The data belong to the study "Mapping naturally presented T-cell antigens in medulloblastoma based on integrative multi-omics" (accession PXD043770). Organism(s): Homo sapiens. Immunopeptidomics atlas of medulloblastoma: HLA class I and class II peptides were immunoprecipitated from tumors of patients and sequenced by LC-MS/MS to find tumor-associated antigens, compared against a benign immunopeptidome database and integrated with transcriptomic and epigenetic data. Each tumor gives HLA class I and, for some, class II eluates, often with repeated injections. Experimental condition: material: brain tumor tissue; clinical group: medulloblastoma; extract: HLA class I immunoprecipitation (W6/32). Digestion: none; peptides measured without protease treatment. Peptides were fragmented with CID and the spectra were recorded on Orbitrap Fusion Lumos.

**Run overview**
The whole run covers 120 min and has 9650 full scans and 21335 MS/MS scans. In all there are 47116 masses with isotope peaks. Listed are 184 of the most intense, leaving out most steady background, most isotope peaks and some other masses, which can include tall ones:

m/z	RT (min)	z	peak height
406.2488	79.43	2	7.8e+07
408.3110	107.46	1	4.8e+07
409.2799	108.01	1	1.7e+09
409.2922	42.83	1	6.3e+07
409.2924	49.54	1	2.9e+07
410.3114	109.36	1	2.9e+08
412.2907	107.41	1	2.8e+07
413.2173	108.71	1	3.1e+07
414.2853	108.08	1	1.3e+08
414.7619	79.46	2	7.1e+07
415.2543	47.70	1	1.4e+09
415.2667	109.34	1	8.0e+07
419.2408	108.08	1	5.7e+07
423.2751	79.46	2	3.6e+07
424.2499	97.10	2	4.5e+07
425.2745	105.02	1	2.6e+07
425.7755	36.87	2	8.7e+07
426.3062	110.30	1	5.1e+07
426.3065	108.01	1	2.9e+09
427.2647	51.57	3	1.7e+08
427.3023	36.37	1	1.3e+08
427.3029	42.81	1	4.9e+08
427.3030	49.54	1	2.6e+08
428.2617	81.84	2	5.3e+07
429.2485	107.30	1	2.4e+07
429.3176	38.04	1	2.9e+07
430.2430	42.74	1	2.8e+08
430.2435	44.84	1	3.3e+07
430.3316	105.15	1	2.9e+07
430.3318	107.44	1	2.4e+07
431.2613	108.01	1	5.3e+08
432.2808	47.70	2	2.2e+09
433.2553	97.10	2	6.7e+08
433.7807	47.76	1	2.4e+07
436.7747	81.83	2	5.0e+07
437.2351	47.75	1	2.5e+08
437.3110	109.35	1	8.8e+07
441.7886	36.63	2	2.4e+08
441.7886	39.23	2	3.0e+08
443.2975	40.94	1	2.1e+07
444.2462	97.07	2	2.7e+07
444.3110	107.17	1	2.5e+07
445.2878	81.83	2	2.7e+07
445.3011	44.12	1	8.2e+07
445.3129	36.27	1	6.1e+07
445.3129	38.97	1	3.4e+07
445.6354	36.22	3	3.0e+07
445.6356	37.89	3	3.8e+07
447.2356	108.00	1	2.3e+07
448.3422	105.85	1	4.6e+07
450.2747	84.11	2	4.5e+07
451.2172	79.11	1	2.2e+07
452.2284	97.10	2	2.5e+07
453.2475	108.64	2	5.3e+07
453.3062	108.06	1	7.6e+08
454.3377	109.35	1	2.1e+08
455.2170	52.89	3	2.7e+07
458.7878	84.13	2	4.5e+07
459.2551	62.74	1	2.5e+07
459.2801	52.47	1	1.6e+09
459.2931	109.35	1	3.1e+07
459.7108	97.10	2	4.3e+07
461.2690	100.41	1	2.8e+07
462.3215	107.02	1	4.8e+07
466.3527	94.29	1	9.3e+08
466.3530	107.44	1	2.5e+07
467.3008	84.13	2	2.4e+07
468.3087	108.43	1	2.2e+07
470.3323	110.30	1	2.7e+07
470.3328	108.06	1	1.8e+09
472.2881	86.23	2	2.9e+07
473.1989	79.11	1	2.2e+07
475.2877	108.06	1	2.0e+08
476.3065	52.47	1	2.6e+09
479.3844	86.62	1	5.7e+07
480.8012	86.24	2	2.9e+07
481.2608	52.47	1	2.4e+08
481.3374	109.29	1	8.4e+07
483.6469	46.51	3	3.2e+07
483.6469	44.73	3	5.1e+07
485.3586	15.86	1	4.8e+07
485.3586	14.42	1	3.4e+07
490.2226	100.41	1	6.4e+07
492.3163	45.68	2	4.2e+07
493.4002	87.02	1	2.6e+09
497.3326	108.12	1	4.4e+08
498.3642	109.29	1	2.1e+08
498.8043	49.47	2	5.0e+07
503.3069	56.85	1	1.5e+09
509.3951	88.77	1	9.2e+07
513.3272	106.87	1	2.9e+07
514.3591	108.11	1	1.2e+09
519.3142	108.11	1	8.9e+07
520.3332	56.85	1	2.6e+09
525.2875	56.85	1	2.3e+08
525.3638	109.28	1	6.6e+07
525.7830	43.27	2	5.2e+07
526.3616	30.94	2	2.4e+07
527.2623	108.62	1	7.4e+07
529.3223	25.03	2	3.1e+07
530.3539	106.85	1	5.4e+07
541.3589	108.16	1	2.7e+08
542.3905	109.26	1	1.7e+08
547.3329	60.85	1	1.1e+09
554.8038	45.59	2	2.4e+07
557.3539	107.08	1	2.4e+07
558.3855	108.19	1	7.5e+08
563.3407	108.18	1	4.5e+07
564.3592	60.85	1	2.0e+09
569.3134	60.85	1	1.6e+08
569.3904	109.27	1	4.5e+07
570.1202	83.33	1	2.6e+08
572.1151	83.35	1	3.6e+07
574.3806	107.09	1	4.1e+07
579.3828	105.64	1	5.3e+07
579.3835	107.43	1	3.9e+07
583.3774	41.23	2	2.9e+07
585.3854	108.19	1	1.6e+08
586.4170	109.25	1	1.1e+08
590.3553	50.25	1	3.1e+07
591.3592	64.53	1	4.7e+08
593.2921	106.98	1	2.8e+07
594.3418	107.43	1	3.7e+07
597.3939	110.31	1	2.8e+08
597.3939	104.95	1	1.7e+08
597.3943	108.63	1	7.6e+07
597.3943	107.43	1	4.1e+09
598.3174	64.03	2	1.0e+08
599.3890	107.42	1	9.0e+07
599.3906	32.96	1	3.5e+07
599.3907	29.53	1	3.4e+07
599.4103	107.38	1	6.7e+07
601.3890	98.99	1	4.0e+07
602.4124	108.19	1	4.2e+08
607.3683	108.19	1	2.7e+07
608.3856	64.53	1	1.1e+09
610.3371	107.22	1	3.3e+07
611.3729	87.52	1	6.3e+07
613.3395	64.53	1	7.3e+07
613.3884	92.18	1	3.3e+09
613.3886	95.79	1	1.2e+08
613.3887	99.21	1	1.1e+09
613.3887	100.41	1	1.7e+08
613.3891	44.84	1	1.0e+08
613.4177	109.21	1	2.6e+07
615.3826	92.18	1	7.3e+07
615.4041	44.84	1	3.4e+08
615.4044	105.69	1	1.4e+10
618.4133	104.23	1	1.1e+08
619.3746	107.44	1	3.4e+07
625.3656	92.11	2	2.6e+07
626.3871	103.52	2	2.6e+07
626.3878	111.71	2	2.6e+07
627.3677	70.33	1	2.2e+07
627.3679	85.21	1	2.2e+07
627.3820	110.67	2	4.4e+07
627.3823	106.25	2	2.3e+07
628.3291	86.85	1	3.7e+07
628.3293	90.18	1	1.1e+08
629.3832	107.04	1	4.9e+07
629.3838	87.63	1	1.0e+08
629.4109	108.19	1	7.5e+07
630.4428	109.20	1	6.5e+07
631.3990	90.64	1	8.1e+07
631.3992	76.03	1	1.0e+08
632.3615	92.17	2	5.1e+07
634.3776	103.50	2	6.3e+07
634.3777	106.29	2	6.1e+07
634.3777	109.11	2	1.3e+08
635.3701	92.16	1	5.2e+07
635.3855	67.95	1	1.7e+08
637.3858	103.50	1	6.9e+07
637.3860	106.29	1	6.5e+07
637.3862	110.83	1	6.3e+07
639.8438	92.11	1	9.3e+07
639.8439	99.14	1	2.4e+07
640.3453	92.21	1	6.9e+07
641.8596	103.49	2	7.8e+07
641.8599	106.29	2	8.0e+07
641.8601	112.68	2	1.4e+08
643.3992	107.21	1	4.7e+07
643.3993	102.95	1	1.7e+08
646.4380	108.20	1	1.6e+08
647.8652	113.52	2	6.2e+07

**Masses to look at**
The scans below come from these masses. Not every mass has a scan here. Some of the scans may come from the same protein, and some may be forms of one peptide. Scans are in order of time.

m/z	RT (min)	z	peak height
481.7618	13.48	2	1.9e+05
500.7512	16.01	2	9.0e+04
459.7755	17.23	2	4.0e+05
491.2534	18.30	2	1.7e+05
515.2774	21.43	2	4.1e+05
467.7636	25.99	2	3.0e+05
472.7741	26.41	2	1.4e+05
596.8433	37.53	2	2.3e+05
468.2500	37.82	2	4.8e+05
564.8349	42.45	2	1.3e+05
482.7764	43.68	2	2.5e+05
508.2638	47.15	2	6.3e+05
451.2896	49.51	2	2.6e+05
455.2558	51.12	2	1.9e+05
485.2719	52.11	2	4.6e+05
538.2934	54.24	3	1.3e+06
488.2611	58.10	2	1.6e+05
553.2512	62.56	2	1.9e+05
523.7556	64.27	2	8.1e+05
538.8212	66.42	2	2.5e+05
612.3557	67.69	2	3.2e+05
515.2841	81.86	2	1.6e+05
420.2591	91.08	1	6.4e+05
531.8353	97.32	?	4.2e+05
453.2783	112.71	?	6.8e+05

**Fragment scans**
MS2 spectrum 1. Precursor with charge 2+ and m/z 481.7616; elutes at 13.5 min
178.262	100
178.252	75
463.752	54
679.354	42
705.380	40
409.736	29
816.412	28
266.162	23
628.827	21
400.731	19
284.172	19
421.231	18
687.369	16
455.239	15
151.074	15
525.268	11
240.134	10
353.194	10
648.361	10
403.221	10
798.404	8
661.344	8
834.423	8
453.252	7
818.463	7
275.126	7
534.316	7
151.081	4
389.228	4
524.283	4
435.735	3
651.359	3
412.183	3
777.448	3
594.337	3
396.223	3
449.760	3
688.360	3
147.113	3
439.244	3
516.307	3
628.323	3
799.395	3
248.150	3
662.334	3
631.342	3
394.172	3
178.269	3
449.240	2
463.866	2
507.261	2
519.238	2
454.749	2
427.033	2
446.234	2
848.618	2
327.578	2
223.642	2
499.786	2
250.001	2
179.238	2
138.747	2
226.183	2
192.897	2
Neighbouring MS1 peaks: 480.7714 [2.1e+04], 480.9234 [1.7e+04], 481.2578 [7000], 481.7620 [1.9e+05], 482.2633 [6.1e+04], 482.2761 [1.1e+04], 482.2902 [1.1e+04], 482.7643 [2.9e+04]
Peaks accounted for: 147.113 (y1) | 284.172 (y2) | 421.231 (y3) | 534.316 (y4) | 648.361 (y5) | 705.380 (y6) | 353.194 (y6^2) | 818.463 (y7) | 409.736 (y7^2) | 453.252 (y8^2) | 679.354 (b7) | 816.412 (b8) | 266.162 (y2-H2O) | 403.221 (y3-H2O) | 516.307 (y4-H2O) | 688.360 (y6-NH3) | 240.134 (b3-H2O) | 412.183 (b5-NH3) | 524.283 (b6-H2O) | 525.268 (b6-NH3) | 661.344 (b7-H2O) | 798.404 (b8-H2O) | 651.359 (a7)
What it could be:
  GSLGNIHHK - 99%
From: Microtubule-associated protein tau (MAPT, P10636)

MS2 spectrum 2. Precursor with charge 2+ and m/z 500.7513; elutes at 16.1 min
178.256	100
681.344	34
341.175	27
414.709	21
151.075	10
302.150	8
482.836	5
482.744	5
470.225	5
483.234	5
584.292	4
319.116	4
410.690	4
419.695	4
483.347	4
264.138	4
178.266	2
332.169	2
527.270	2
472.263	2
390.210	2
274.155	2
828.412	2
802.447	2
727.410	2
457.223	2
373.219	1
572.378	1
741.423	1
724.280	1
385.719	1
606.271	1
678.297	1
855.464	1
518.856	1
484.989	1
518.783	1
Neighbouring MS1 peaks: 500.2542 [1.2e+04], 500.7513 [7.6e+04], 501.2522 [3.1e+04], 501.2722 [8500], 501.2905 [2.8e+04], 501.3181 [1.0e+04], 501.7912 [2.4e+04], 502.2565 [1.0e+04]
Peaks accounted for: 390.210 (y3) | 527.270 (y4) | 264.138 (y4^2) | 584.292 (y5) | 681.344 (y6) | 341.175 (y6^2) | 828.412 (y7) | 414.709 (y7^2) | 332.169 (y6-H2O^2) | 302.150 (b3-H2O)
What it could be:
  ATFPGHSQR - 99%
From: 3',5'-cyclic-AMP phosphodiesterase 4B (PDE4B, Q07343)

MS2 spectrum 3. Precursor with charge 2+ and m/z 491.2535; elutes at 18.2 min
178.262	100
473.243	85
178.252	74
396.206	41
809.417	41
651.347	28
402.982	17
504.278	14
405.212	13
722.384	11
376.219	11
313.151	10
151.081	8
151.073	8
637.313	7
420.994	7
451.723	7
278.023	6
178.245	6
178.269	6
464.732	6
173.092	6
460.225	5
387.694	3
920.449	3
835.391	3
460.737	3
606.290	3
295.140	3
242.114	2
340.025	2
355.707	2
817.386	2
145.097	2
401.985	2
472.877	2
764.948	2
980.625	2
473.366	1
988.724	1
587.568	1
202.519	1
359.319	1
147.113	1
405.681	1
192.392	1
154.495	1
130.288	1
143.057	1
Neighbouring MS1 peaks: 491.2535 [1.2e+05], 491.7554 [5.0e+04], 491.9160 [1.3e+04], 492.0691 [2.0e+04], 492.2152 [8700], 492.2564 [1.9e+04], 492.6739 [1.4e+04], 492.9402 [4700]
Peaks accounted for: 147.113 (y1) | 376.219 (y3) | 504.278 (y4) | 651.347 (y5) | 722.384 (y6) | 809.417 (y7) | 405.212 (y7^2) | 173.092 (b2) | 606.290 (b6) | 835.391 (b8) | 396.206 (y7-H2O^2) | 242.114 (b3-H2O) | 313.151 (b4-H2O) | 817.386 (b8-H2O) | 145.097 (a2)
What it could be:
  ATSAFQTQK - 99%
From: Retinoblastoma-associated protein (RB1, P06400)

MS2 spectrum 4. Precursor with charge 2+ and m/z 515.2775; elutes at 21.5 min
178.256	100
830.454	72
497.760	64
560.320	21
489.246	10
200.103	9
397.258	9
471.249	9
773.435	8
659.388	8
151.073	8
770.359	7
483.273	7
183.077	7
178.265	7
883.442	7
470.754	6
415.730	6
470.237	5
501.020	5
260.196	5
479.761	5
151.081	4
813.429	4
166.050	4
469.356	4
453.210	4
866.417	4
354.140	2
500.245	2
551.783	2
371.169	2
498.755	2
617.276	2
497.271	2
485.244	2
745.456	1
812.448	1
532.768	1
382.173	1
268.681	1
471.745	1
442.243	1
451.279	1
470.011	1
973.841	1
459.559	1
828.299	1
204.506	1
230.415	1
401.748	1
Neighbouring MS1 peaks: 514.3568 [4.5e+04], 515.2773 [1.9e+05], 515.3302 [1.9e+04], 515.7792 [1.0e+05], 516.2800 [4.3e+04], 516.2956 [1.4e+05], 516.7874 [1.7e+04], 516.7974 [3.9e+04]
Peaks accounted for: 260.196 (y2) | 397.258 (y3) | 560.320 (y4) | 659.388 (y5) | 773.435 (y6) | 830.454 (y7) | 415.730 (y7^2) | 479.761 (y8^2) | 200.103 (b2) | 371.169 (b4) | 470.237 (b5) | 770.359 (b7) | 883.442 (b8) | 813.429 (y7-NH3) | 471.249 (y8-NH3^2) | 183.077 (b2-NH3) | 354.140 (b4-NH3) | 453.210 (b5-NH3) | 866.417 (b8-NH3) | 442.243 (a5)
What it could be:
  AQGNVYHLK - 99%
From: LIM domain transcription factor LMO4 (LMO4, P61968)

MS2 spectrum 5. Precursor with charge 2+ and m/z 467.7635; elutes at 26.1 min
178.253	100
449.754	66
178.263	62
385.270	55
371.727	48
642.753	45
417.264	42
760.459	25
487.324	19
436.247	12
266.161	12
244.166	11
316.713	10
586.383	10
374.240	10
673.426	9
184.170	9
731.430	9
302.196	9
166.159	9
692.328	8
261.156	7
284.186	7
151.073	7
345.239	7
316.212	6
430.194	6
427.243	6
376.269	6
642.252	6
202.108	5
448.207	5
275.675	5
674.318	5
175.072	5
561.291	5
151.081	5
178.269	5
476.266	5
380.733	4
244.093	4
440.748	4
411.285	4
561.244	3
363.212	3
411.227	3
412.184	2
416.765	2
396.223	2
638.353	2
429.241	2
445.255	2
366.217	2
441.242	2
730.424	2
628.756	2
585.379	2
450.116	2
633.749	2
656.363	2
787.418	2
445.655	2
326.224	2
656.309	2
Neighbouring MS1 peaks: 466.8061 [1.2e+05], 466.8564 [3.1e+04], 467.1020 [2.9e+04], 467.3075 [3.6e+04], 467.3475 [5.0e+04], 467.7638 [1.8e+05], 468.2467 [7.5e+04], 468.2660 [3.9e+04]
Peaks accounted for: 261.156 (y2) | 374.240 (y3) | 487.324 (y4) | 244.166 (y4^2) | 673.426 (y6) | 760.459 (y7) | 380.733 (y7^2) | 175.072 (b2) | 448.207 (b5) | 561.291 (b6) | 371.727 (y7-H2O^2) | 244.093 (b3-H2O) | 430.194 (b5-H2O) | 656.363 (b7-H2O)
What it could be:
  SSSSVLINK - 99%
From: Pleckstrin homology domain-containing family G member 1 (PLEKHG1, Q9ULL1)

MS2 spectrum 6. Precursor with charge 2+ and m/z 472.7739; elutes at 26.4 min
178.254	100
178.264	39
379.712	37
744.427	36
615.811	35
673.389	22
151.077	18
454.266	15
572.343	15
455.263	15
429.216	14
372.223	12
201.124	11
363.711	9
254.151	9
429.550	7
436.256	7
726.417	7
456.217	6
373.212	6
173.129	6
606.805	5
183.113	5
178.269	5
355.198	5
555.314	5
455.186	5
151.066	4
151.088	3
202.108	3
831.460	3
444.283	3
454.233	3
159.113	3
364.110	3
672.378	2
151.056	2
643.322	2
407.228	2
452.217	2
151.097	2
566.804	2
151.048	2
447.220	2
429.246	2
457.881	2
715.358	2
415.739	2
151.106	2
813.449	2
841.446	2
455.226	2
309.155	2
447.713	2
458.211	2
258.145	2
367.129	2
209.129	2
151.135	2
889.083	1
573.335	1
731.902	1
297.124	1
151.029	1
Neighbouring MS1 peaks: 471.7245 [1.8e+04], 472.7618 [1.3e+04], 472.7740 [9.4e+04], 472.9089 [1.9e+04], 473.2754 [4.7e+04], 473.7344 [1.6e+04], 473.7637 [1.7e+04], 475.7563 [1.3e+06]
Peaks accounted for: 372.223 (y3) | 572.343 (y5) | 673.389 (y6) | 744.427 (y7) | 831.460 (y8) | 201.124 (b2) | 373.212 (b4) | 258.145 (y2-NH3) | 455.263 (y4-H2O) | 726.417 (y7-H2O) | 363.711 (y7-H2O^2) | 813.449 (y8-H2O) | 407.228 (y8-H2O^2) | 183.113 (b2-H2O) | 254.151 (b3-H2O) | 355.198 (b4-H2O) | 454.266 (b5-H2O) | 555.314 (b6-H2O) | 173.129 (a2)
What it could be:
  LSATVTPQK - 99%
From: Regulator of cell cycle RGCC (RGCC, Q9H4X1)

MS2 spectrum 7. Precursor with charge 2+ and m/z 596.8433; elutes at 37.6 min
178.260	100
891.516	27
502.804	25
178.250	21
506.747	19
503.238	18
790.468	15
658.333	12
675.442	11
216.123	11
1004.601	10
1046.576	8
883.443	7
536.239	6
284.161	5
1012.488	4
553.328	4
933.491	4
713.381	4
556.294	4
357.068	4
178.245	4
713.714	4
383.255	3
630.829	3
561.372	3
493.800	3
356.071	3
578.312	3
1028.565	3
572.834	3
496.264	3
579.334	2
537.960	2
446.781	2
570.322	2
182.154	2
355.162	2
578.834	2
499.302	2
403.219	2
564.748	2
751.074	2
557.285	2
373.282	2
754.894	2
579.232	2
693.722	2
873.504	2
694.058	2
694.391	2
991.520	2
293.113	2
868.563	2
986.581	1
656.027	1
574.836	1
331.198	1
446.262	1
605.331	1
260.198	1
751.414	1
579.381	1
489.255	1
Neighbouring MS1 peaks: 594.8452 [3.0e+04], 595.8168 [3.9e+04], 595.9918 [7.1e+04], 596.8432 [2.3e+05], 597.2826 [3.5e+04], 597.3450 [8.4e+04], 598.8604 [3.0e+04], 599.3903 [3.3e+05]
Peaks accounted for: 260.198 (y2) | 373.282 (y3) | 675.442 (y6) | 790.468 (y7) | 891.516 (y8) | 446.262 (y8^2) | 1004.601 (y9) | 502.804 (y9^2) | 553.328 (y10^2) | 403.219 (b4) | 933.491 (b9) | 1046.576 (b10) | 873.504 (y8-H2O) | 493.800 (y9-H2O^2) | 284.161 (b3-H2O) | 1028.565 (b10-H2O)
What it could be:
  STLTDSSKLLK - 99%
From: Phospholipid phosphatase-related protein type 4 (PLPPR4, Q7Z2D5)

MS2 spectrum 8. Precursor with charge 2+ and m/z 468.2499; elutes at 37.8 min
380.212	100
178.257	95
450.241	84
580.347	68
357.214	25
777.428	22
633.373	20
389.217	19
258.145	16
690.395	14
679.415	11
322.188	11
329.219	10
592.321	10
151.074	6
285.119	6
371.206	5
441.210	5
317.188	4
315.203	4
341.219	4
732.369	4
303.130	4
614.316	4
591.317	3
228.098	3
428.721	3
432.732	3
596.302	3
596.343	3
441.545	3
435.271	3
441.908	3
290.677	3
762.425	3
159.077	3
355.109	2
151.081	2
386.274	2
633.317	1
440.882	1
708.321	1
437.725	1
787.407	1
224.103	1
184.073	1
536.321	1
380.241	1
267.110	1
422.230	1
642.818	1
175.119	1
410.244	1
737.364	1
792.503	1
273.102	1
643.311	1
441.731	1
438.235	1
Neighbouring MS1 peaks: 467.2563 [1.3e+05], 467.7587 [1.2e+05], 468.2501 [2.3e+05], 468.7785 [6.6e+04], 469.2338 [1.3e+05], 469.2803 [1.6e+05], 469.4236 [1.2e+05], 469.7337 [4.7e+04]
Peaks accounted for: 175.119 (y1) | 322.188 (y2) | 435.271 (y3) | 536.321 (y4) | 633.373 (y5) | 317.188 (y5^2) | 690.395 (y6) | 777.428 (y7) | 389.217 (y7^2) | 432.732 (y8^2) | 159.077 (b2) | 303.130 (b4) | 614.316 (b7) | 380.212 (y7-H2O^2) | 228.098 (b3-H2O) | 285.119 (b4-H2O) | 596.302 (b7-H2O)
What it could be:
  ASSGPTLFR - 99%
From: Dachshund homolog 1 (DACH1, Q9UI36)

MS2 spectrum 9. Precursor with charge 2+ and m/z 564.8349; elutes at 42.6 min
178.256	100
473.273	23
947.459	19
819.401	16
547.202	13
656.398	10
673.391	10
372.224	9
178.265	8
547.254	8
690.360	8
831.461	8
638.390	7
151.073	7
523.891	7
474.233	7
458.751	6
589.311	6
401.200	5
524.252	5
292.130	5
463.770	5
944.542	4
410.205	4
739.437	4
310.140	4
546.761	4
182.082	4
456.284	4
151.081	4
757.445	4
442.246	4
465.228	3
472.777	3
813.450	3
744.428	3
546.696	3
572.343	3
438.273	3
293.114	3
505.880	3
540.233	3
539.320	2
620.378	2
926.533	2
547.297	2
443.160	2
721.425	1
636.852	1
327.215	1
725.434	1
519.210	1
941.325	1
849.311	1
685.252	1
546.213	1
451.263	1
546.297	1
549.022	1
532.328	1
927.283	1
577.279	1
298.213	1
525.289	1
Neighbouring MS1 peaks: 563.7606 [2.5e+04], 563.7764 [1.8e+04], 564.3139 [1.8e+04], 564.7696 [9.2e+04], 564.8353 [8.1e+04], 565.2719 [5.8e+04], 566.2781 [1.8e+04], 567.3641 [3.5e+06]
Compared with scan 6, the neutral mass is about 184.12 Da heavier. Recurring here: scan 6's y3, y5, y6, y7 and y8.
Peaks accounted for: 372.224 (y3) | 473.273 (y4) | 572.343 (y5) | 673.391 (y6) | 744.428 (y7) | 831.461 (y8) | 944.542 (y9) | 472.777 (y9^2) | 298.213 (b3) | 456.284 (b5) | 656.398 (b7) | 757.445 (b8) | 813.450 (y8-H2O) | 926.533 (y9-H2O) | 463.770 (y9-H2O^2) | 438.273 (b5-H2O) | 539.320 (b6-H2O) | 638.390 (b7-H2O) | 739.437 (b8-H2O)
What it could be:
  ALLSATVTPQK - 99%
From: Regulator of cell cycle RGCC (RGCC, Q9H4X1)
Probably co-isolated: RVADFTEQY/2 at m/z 564.77, with 182.082 (y1) | 310.140 (y2) | 327.215 (b3) | 442.246 (b4) | 540.233 (y4) | 589.311 (b5) | 690.360 (b6) | 819.401 (b7) | 947.459 (b8)

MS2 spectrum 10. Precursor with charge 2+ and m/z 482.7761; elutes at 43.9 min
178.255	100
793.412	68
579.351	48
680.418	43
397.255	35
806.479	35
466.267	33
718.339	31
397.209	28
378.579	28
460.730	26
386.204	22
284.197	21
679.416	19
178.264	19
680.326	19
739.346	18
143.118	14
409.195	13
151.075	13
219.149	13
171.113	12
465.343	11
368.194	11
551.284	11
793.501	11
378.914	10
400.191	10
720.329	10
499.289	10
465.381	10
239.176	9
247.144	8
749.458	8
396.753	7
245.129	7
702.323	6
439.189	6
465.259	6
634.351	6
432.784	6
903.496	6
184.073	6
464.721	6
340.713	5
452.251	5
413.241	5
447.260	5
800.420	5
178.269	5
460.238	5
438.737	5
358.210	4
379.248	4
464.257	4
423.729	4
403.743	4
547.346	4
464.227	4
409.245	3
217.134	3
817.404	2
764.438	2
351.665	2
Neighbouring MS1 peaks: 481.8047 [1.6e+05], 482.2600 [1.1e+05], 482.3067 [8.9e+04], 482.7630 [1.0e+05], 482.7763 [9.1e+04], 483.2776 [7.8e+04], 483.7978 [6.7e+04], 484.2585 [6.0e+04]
Peaks accounted for: 409.245 (y3) | 466.267 (y4) | 579.351 (y5) | 749.458 (y7) | 806.479 (y8) | 403.743 (y8^2) | 447.260 (y9^2) | 386.204 (b5) | 499.289 (b6) | 368.194 (b5-H2O) | 358.210 (a5) | 284.197 (GII internal)
What it could be:
  ASGGIIGYVK - 99%
From: Transmembrane protein 14C (TMEM14C, Q9P0S9)

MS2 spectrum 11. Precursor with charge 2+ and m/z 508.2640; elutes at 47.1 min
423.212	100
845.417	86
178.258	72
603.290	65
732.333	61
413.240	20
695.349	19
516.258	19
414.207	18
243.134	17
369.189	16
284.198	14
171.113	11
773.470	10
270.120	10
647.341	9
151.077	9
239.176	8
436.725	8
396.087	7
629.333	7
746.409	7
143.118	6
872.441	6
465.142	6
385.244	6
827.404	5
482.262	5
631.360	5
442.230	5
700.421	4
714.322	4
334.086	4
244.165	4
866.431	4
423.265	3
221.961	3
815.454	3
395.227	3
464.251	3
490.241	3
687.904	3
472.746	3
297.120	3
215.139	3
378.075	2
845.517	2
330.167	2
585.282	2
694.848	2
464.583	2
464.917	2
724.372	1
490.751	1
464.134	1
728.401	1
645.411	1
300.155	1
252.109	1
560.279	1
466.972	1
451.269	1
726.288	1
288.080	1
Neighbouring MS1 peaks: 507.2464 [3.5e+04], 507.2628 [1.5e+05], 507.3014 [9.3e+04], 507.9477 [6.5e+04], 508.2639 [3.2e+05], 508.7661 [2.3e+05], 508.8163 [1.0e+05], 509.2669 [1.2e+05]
Peaks accounted for: 270.120 (y2) | 369.189 (y3) | 516.258 (y4) | 603.290 (y5) | 732.333 (y6) | 845.417 (y7) | 423.212 (y7^2) | 472.746 (y8^2) | 171.113 (b2) | 284.198 (b3) | 413.240 (b4) | 647.341 (b6) | 746.409 (b7) | 252.109 (y2-H2O) | 585.282 (y5-H2O) | 714.322 (y6-H2O) | 827.404 (y7-H2O) | 414.207 (y7-H2O^2) | 395.227 (b4-H2O) | 482.262 (b5-H2O) | 629.333 (b6-H2O) | 728.401 (b7-H2O) | 143.118 (a2) | 385.244 (a4) | 215.139 (IE-CO internal) | 243.134 (IE internal) | 330.167 (IES internal)
What it could be:
  AVIESFVNH - 99%
From: Midnolin (MIDN, Q504T8)

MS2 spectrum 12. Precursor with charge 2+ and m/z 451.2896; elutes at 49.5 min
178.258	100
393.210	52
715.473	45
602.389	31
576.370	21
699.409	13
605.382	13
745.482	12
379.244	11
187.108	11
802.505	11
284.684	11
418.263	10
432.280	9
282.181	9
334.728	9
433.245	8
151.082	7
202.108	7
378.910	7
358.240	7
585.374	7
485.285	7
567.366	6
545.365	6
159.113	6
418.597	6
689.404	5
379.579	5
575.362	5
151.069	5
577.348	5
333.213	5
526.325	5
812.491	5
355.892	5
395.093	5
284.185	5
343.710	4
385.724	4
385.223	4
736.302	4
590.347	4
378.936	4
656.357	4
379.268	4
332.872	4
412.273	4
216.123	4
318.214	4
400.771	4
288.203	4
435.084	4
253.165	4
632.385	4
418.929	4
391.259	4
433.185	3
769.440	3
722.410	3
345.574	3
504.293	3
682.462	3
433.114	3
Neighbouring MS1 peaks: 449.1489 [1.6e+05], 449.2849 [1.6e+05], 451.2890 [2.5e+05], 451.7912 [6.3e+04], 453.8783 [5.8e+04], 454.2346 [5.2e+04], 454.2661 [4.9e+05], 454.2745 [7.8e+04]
Peaks accounted for: 333.213 (y3) | 432.280 (y4) | 545.365 (y5) | 602.389 (y6) | 715.473 (y7) | 358.240 (y7^2) | 802.505 (y8) | 187.108 (b2) | 282.181 (b3-H2O) | 159.113 (a2)
What it could be:
  VSLGLVVSK - 99%
From: Zinc finger protein 267 (ZNF267, Q14586)

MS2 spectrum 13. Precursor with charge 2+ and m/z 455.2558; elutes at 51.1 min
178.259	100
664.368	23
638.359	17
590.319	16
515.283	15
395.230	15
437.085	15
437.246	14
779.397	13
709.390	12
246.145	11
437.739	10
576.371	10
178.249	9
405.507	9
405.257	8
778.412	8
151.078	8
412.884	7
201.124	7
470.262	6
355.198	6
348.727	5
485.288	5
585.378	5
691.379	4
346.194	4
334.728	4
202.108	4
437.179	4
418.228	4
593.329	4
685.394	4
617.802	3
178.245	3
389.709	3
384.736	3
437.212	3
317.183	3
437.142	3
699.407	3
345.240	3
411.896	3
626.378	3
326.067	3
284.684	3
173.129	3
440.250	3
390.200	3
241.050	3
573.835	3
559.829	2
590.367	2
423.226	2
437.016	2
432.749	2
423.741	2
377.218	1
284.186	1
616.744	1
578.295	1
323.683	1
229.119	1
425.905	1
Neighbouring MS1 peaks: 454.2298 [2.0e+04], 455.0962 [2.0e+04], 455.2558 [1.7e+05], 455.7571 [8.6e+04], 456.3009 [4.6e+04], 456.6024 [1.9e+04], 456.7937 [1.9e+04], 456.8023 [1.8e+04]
Peaks accounted for: 246.145 (y2) | 317.183 (y3) | 418.228 (y4) | 515.283 (y5) | 709.390 (y7) | 201.124 (b2) | 395.230 (b4) | 593.329 (b6) | 664.368 (b7) | 778.412 (b8) | 229.119 (y2-NH3) | 691.379 (y7-H2O) | 779.397 (y8-NH3) | 377.218 (b4-H2O) | 173.129 (a2) | 578.295 (PPPTAN internal)
What it could be:
  ISPPPTANL - 99%
From: Focal adhesion kinase 1 (PTK2, Q05397)

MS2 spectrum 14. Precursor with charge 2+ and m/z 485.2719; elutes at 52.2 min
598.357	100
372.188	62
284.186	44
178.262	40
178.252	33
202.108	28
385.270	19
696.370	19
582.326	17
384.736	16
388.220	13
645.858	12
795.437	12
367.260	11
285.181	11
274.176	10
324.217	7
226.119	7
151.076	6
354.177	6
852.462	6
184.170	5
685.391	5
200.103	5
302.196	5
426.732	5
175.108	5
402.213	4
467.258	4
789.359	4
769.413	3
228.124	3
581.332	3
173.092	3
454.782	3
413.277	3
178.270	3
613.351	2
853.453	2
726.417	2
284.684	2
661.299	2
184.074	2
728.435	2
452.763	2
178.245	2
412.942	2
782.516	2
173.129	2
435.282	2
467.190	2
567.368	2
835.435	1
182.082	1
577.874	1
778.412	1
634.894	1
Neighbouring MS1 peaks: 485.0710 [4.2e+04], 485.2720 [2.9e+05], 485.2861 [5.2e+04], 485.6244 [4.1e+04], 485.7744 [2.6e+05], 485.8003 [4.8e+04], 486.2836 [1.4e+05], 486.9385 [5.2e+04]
Peaks accounted for: 175.108 (y2) | 274.176 (y3) | 388.220 (y4) | 598.357 (y6) | 726.417 (y7) | 173.092 (b2) | 372.188 (b4) | 582.326 (b6) | 696.370 (b7) | 795.437 (b8) | 852.462 (b9) | 581.332 (y6-NH3) | 226.119 (b3-H2O) | 354.177 (b4-H2O) | 778.412 (b8-NH3) | 835.435 (b9-NH3) | 200.103 (AQ internal)
What it could be:
  ATAQPLNVGV - 99%
From: Homeodomain-interacting protein kinase 1 (HIPK1, Q86Z02)

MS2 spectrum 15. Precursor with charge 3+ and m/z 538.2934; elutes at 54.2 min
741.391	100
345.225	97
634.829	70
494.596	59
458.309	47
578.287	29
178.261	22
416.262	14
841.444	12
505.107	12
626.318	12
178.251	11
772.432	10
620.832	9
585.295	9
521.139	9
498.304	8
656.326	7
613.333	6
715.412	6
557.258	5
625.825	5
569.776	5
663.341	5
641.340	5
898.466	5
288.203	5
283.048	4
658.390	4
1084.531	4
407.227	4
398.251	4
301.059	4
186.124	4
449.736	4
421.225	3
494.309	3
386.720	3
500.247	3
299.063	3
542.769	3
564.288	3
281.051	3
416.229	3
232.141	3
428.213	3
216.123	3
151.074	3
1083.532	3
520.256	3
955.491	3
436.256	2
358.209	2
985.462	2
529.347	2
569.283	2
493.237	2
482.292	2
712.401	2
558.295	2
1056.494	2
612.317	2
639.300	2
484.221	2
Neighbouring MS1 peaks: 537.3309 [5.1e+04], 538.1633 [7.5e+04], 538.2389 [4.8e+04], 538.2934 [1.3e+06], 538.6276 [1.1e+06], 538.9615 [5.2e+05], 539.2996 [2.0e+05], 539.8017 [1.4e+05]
Peaks accounted for: 288.203 (y2) | 345.225 (y3) | 458.309 (y4) | 529.347 (y5) | 658.390 (y6) | 715.412 (y7) | 358.209 (y7^2) | 772.432 (y8) | 386.720 (y8^2) | 436.256 (y9^2) | 558.295 (y11^2) | 186.124 (b2) | 498.304 (b5) | 613.333 (b6) | 841.444 (b8) | 421.225 (b8^2) | 898.466 (b9) | 449.736 (b9^2) | 955.491 (b10) | 1084.531 (b11) | 542.769 (b11^2) | 578.287 (b12^2) | 634.829 (b13^2) | 663.341 (b14^2) | 741.391 (b15^2) | 656.326 (y13-NH3^2) | 569.283 (b12-H2O^2) | 569.776 (b12-NH3^2) | 625.825 (b13-H2O^2) | 626.318 (b13-NH3^2) | 398.251 (ALGR internal) | 428.213 (VNVD internal)
What it could be:
  GKVNVDEVGGEALGRL - 90%
From: Hemoglobin subunit beta (HBB, P68871) (or a close relative)

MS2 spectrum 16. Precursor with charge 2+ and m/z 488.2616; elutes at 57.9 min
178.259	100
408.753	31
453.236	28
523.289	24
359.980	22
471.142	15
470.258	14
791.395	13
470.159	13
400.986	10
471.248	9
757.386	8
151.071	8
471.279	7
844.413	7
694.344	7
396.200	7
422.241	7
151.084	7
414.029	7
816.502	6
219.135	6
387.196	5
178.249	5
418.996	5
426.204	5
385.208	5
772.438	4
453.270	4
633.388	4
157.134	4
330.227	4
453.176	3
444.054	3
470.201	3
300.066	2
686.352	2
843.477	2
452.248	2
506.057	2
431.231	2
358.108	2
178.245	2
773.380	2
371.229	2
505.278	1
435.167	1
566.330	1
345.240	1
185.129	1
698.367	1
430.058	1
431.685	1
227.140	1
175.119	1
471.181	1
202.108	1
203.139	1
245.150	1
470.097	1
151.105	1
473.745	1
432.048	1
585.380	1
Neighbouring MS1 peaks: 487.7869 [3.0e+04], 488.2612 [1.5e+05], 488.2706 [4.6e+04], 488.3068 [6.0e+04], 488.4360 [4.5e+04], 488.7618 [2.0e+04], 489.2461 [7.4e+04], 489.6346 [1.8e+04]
Peaks accounted for: 219.135 (y2) | 453.236 (y4) | 694.344 (y7) | 791.395 (y8) | 185.129 (b2) | 523.289 (b6) | 686.352 (b7) | 757.386 (b8) | 773.380 (y8-H2O) | 505.278 (b6-H2O) | 157.134 (a2)
What it could be:
  ALPPGSYASL - 99%
From: CLIP-associating protein 1 (CLASP1, Q7Z460)

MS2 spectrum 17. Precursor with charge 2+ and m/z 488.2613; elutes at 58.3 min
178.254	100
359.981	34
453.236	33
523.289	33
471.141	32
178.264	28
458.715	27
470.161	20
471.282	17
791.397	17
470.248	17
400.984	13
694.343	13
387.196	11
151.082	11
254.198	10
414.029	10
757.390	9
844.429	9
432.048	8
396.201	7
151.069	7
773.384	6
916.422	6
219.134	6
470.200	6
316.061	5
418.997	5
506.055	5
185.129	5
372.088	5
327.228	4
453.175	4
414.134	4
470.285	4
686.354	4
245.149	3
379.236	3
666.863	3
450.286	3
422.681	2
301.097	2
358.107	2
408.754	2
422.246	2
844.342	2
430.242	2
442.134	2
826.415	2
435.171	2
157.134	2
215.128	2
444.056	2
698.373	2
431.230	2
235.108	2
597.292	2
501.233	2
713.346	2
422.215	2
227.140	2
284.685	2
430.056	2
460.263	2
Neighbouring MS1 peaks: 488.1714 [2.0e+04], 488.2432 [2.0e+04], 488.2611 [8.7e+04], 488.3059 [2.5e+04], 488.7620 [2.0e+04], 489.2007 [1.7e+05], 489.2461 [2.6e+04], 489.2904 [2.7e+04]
The same precursor as scan 16 and at about the same time. The peaks in common include that scan's b2, b6, b7, b8, y2, y4, y7 and y8.
Peaks accounted for: 219.134 (y2) | 453.236 (y4) | 597.292 (y6) | 694.343 (y7) | 791.397 (y8) | 185.129 (b2) | 379.236 (b4) | 523.289 (b6) | 686.354 (b7) | 757.390 (b8) | 844.429 (b9) | 773.384 (y8-H2O) | 826.415 (b9-H2O) | 157.134 (a2)
What it could be:
  ALPPGSYASL - 99%
From: CLIP-associating protein 1 (CLASP1, Q7Z460)

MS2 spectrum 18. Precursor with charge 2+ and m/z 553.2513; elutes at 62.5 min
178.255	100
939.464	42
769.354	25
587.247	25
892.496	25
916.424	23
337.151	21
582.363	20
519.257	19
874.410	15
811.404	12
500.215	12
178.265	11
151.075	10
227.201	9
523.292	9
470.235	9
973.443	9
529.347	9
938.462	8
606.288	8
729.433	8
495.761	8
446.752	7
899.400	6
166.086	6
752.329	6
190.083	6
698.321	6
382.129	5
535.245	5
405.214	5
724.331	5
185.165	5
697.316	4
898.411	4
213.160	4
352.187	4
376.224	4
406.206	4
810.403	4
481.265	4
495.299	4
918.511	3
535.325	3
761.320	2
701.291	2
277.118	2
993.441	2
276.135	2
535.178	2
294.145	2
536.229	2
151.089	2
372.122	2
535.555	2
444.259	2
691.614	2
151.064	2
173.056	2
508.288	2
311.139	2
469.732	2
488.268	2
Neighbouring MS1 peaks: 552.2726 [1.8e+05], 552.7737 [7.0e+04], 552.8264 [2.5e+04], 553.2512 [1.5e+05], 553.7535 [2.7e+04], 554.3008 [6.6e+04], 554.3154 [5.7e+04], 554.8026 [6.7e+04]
Peaks accounted for: 190.083 (y2) | 337.151 (y3) | 500.215 (y4) | 587.247 (y5) | 701.291 (y6) | 405.214 (b4) | 519.257 (b5) | 606.288 (b6) | 769.354 (b7) | 916.424 (b8) | 973.443 (b9) | 173.056 (y2-NH3) | 752.329 (b7-NH3) | 898.411 (b8-H2O) | 899.400 (b8-NH3)
What it could be:
  VGFTNSYFGN - 99%
From: Spectrin alpha chain, erythrocytic 1 (SPTA1, P02549)
Probably co-isolated: VIYFPPLQK/2 at m/z 552.83, with 213.160 (b2) | 376.224 (b3) | 523.292 (b4) | 582.363 (y5) | 729.433 (y6) | 892.496 (y7)

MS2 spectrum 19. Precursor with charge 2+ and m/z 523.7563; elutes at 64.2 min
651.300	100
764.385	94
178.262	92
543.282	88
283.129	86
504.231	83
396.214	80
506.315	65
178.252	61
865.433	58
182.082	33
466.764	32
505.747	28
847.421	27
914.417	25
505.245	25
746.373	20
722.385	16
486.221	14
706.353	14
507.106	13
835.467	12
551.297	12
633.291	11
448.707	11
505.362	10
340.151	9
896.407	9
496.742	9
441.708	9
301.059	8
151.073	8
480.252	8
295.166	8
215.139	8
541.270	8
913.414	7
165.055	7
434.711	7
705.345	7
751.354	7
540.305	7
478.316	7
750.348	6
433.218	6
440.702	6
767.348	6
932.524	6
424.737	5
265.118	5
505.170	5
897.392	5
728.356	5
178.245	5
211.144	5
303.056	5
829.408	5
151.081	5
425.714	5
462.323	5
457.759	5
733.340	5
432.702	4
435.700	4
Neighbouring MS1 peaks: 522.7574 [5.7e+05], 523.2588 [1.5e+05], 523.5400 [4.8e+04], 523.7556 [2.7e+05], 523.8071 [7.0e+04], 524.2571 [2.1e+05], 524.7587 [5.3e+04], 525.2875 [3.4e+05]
Peaks accounted for: 182.082 (y1) | 283.129 (y2) | 396.214 (y3) | 543.282 (y4) | 504.231 (b5) | 651.300 (b6) | 764.385 (b7) | 865.433 (b8) | 265.118 (y2-H2O) | 486.221 (b5-H2O) | 633.291 (b6-H2O) | 746.373 (b7-H2O) | 847.421 (b8-H2O) | 215.139 (IT internal)
What it could be:
  ISSDTFITY - 99%
From: 3',5'-cyclic-AMP phosphodiesterase 4B (PDE4B, Q07343)

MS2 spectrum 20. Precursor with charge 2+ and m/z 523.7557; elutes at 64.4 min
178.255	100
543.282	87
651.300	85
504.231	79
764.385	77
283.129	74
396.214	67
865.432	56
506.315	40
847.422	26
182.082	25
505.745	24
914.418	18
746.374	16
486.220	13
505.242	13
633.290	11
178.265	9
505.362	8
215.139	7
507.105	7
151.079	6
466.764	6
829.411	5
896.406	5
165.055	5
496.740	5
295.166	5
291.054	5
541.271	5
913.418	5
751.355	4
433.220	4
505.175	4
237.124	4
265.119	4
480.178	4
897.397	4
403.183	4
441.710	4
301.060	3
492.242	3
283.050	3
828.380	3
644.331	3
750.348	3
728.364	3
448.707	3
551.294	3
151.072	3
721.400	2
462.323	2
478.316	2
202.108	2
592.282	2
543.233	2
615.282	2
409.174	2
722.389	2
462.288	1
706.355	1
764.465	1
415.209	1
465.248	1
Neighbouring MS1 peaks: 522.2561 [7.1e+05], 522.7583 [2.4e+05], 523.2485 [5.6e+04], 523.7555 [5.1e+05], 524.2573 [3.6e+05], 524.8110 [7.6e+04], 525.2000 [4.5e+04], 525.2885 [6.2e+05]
Same precursor as scan 19 and at about the same time. The peaks in common include scan 19's b5, b6, b7, b8, y1, y2, y3 and y4.
Peaks accounted for: 182.082 (y1) | 283.129 (y2) | 396.214 (y3) | 543.282 (y4) | 644.331 (y5) | 403.183 (b4) | 504.231 (b5) | 651.300 (b6) | 764.385 (b7) | 865.432 (b8) | 265.119 (y2-H2O) | 828.380 (y7-H2O) | 486.220 (b5-H2O) | 633.290 (b6-H2O) | 746.374 (b7-H2O) | 847.422 (b8-H2O) | 215.139 (IT internal)
What it could be:
  ISSDTFITY - 99%
From: 3',5'-cyclic-AMP phosphodiesterase 4B (PDE4B, Q07343)

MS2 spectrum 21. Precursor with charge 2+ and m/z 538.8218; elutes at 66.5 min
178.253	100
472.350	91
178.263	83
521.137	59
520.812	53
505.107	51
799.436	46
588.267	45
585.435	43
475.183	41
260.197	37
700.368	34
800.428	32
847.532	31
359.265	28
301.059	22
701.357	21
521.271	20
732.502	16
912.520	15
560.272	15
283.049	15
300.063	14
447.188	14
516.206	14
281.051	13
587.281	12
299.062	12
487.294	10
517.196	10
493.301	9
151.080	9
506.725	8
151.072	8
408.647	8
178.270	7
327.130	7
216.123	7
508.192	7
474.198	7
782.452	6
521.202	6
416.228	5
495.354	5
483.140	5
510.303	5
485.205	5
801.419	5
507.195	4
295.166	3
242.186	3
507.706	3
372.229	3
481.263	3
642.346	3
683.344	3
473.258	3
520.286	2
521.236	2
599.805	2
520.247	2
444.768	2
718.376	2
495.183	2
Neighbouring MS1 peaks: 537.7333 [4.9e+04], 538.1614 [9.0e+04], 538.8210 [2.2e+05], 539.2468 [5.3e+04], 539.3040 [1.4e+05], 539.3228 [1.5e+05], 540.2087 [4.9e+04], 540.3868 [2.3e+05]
Peaks accounted for: 260.197 (y2) | 359.265 (y3) | 472.350 (y4) | 585.435 (y5) | 732.502 (y6) | 847.532 (y7) | 718.376 (b6) | 242.186 (y2-H2O) | 327.130 (b3-H2O) | 474.198 (b4-H2O) | 475.183 (b4-NH3) | 587.281 (b5-H2O) | 588.267 (b5-NH3) | 700.368 (b6-H2O) | 701.357 (b6-NH3) | 799.436 (b7-H2O) | 800.428 (b7-NH3) | 912.520 (b8-H2O)
What it could be:
  QTDFILVLK - 99%
From: Putative protein CASTOR3P (CASTOR3P, Q8NAP1)

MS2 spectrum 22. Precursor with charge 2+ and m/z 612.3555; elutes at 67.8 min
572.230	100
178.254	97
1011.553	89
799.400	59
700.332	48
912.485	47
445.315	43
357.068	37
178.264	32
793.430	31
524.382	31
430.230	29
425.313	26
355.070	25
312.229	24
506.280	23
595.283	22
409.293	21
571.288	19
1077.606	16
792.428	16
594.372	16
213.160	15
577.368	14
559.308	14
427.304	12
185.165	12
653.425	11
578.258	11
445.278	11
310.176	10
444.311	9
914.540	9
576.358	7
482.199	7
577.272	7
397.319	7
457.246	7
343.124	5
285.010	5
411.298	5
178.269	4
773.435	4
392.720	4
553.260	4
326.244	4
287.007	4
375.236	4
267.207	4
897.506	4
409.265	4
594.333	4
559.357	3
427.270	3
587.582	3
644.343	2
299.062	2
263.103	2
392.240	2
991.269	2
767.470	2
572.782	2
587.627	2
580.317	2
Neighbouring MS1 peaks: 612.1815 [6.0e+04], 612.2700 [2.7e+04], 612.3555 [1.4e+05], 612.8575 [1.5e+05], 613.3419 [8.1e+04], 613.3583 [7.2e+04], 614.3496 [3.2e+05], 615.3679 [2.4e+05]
Peaks accounted for: 310.176 (y2) | 457.246 (y3) | 571.288 (y4) | 700.332 (y5) | 799.400 (y6) | 912.485 (y7) | 1011.553 (y8) | 506.280 (y8^2) | 213.160 (b2) | 312.229 (b3) | 425.313 (b4) | 524.382 (b5) | 653.425 (b6) | 767.470 (b7) | 914.540 (b8) | 1077.606 (b9) | 897.506 (b8-NH3) | 185.165 (a2) | 397.319 (a4) | 326.244 (IVL internal)
What it could be:
  VIVLVENFYK - 99%
From: Protein S100-A16 (S100A16, Q96FQ6)

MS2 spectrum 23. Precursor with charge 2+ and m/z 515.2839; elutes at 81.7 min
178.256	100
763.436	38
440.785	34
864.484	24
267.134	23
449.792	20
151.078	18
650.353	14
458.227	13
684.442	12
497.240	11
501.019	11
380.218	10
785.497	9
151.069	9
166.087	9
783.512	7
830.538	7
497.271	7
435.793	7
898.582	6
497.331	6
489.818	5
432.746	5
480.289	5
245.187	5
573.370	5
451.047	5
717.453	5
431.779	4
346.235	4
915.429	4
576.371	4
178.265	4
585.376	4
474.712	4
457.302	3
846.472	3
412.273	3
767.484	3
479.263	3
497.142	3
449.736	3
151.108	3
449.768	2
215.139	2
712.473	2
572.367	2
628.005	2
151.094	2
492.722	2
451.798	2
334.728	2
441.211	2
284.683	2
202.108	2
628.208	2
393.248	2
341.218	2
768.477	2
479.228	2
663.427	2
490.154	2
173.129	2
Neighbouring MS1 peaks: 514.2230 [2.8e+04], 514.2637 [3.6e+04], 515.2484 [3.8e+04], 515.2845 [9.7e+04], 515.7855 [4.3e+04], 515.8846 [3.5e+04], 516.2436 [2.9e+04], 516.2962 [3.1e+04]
Peaks accounted for: 166.087 (y1) | 267.134 (y2) | 380.218 (y3) | 650.353 (b6) | 763.436 (b7) | 864.484 (b8) | 432.746 (b8^2) | 846.472 (b8-H2O)
What it could be:
  TAKYSVLTF - 65%
From: Phospholipid-transporting ATPase IB (ATP8A2, Q9NTI2), if the peptide is right

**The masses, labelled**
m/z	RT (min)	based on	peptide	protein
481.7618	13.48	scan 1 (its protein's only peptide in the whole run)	GSLGNIHHK	MAPT (rests on one peptide)
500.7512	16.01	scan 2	ATFPGHSQR	PDE4B
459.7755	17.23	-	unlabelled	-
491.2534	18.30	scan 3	ATSAFQTQK	RB1
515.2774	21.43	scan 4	AQGNVYHLK	LMO4
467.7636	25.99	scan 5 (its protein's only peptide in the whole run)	SSSSVLINK	PLEKHG1 (rests on one peptide)
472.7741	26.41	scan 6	LSATVTPQK	RGCC
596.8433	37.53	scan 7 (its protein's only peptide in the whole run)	STLTDSSKLLK	PLPPR4 (rests on one peptide)
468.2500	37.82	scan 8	ASSGPTLFR	DACH1
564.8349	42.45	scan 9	ALLSATVTPQK	RGCC
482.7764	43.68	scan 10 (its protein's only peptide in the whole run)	ASGGIIGYVK	TMEM14C (rests on one peptide)
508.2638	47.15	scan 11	AVIESFVNH	MIDN
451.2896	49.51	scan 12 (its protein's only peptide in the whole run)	VSLGLVVSK	ZNF267 (rests on one peptide)
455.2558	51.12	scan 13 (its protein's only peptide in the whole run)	ISPPPTANL	PTK2 (rests on one peptide)
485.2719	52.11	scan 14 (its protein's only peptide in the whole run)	ATAQPLNVGV	HIPK1 (rests on one peptide)
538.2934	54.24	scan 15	GKVNVDEVGGEALGRL	HBB (or a close relative)
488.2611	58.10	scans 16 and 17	ALPPGSYASL	CLASP1
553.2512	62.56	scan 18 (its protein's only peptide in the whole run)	VGFTNSYFGN	SPTA1 (rests on one peptide)
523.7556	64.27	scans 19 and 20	ISSDTFITY	PDE4B
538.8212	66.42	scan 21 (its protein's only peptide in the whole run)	QTDFILVLK	CASTOR3P (rests on one peptide)
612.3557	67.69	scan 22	VIVLVENFYK	S100A16
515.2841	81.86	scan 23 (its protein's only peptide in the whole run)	TAKYSVLTF (uncertain)	ATP8A2, if the peptide is right (rests on one peptide)
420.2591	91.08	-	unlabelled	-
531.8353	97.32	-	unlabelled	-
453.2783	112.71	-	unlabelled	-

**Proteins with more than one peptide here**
- Scans 2, 19 and 20: 2 peptides of 3',5'-cyclic-AMP phosphodiesterase 4B (PDE4B, Q07343). These scans cover residues 122-130 and 383-391 of its 736 residues.
- Scans 6 and 9: 2 peptides of Regulator of cell cycle RGCC (RGCC, Q9H4X1). These scans cover residues 104-114 of its 137 residues.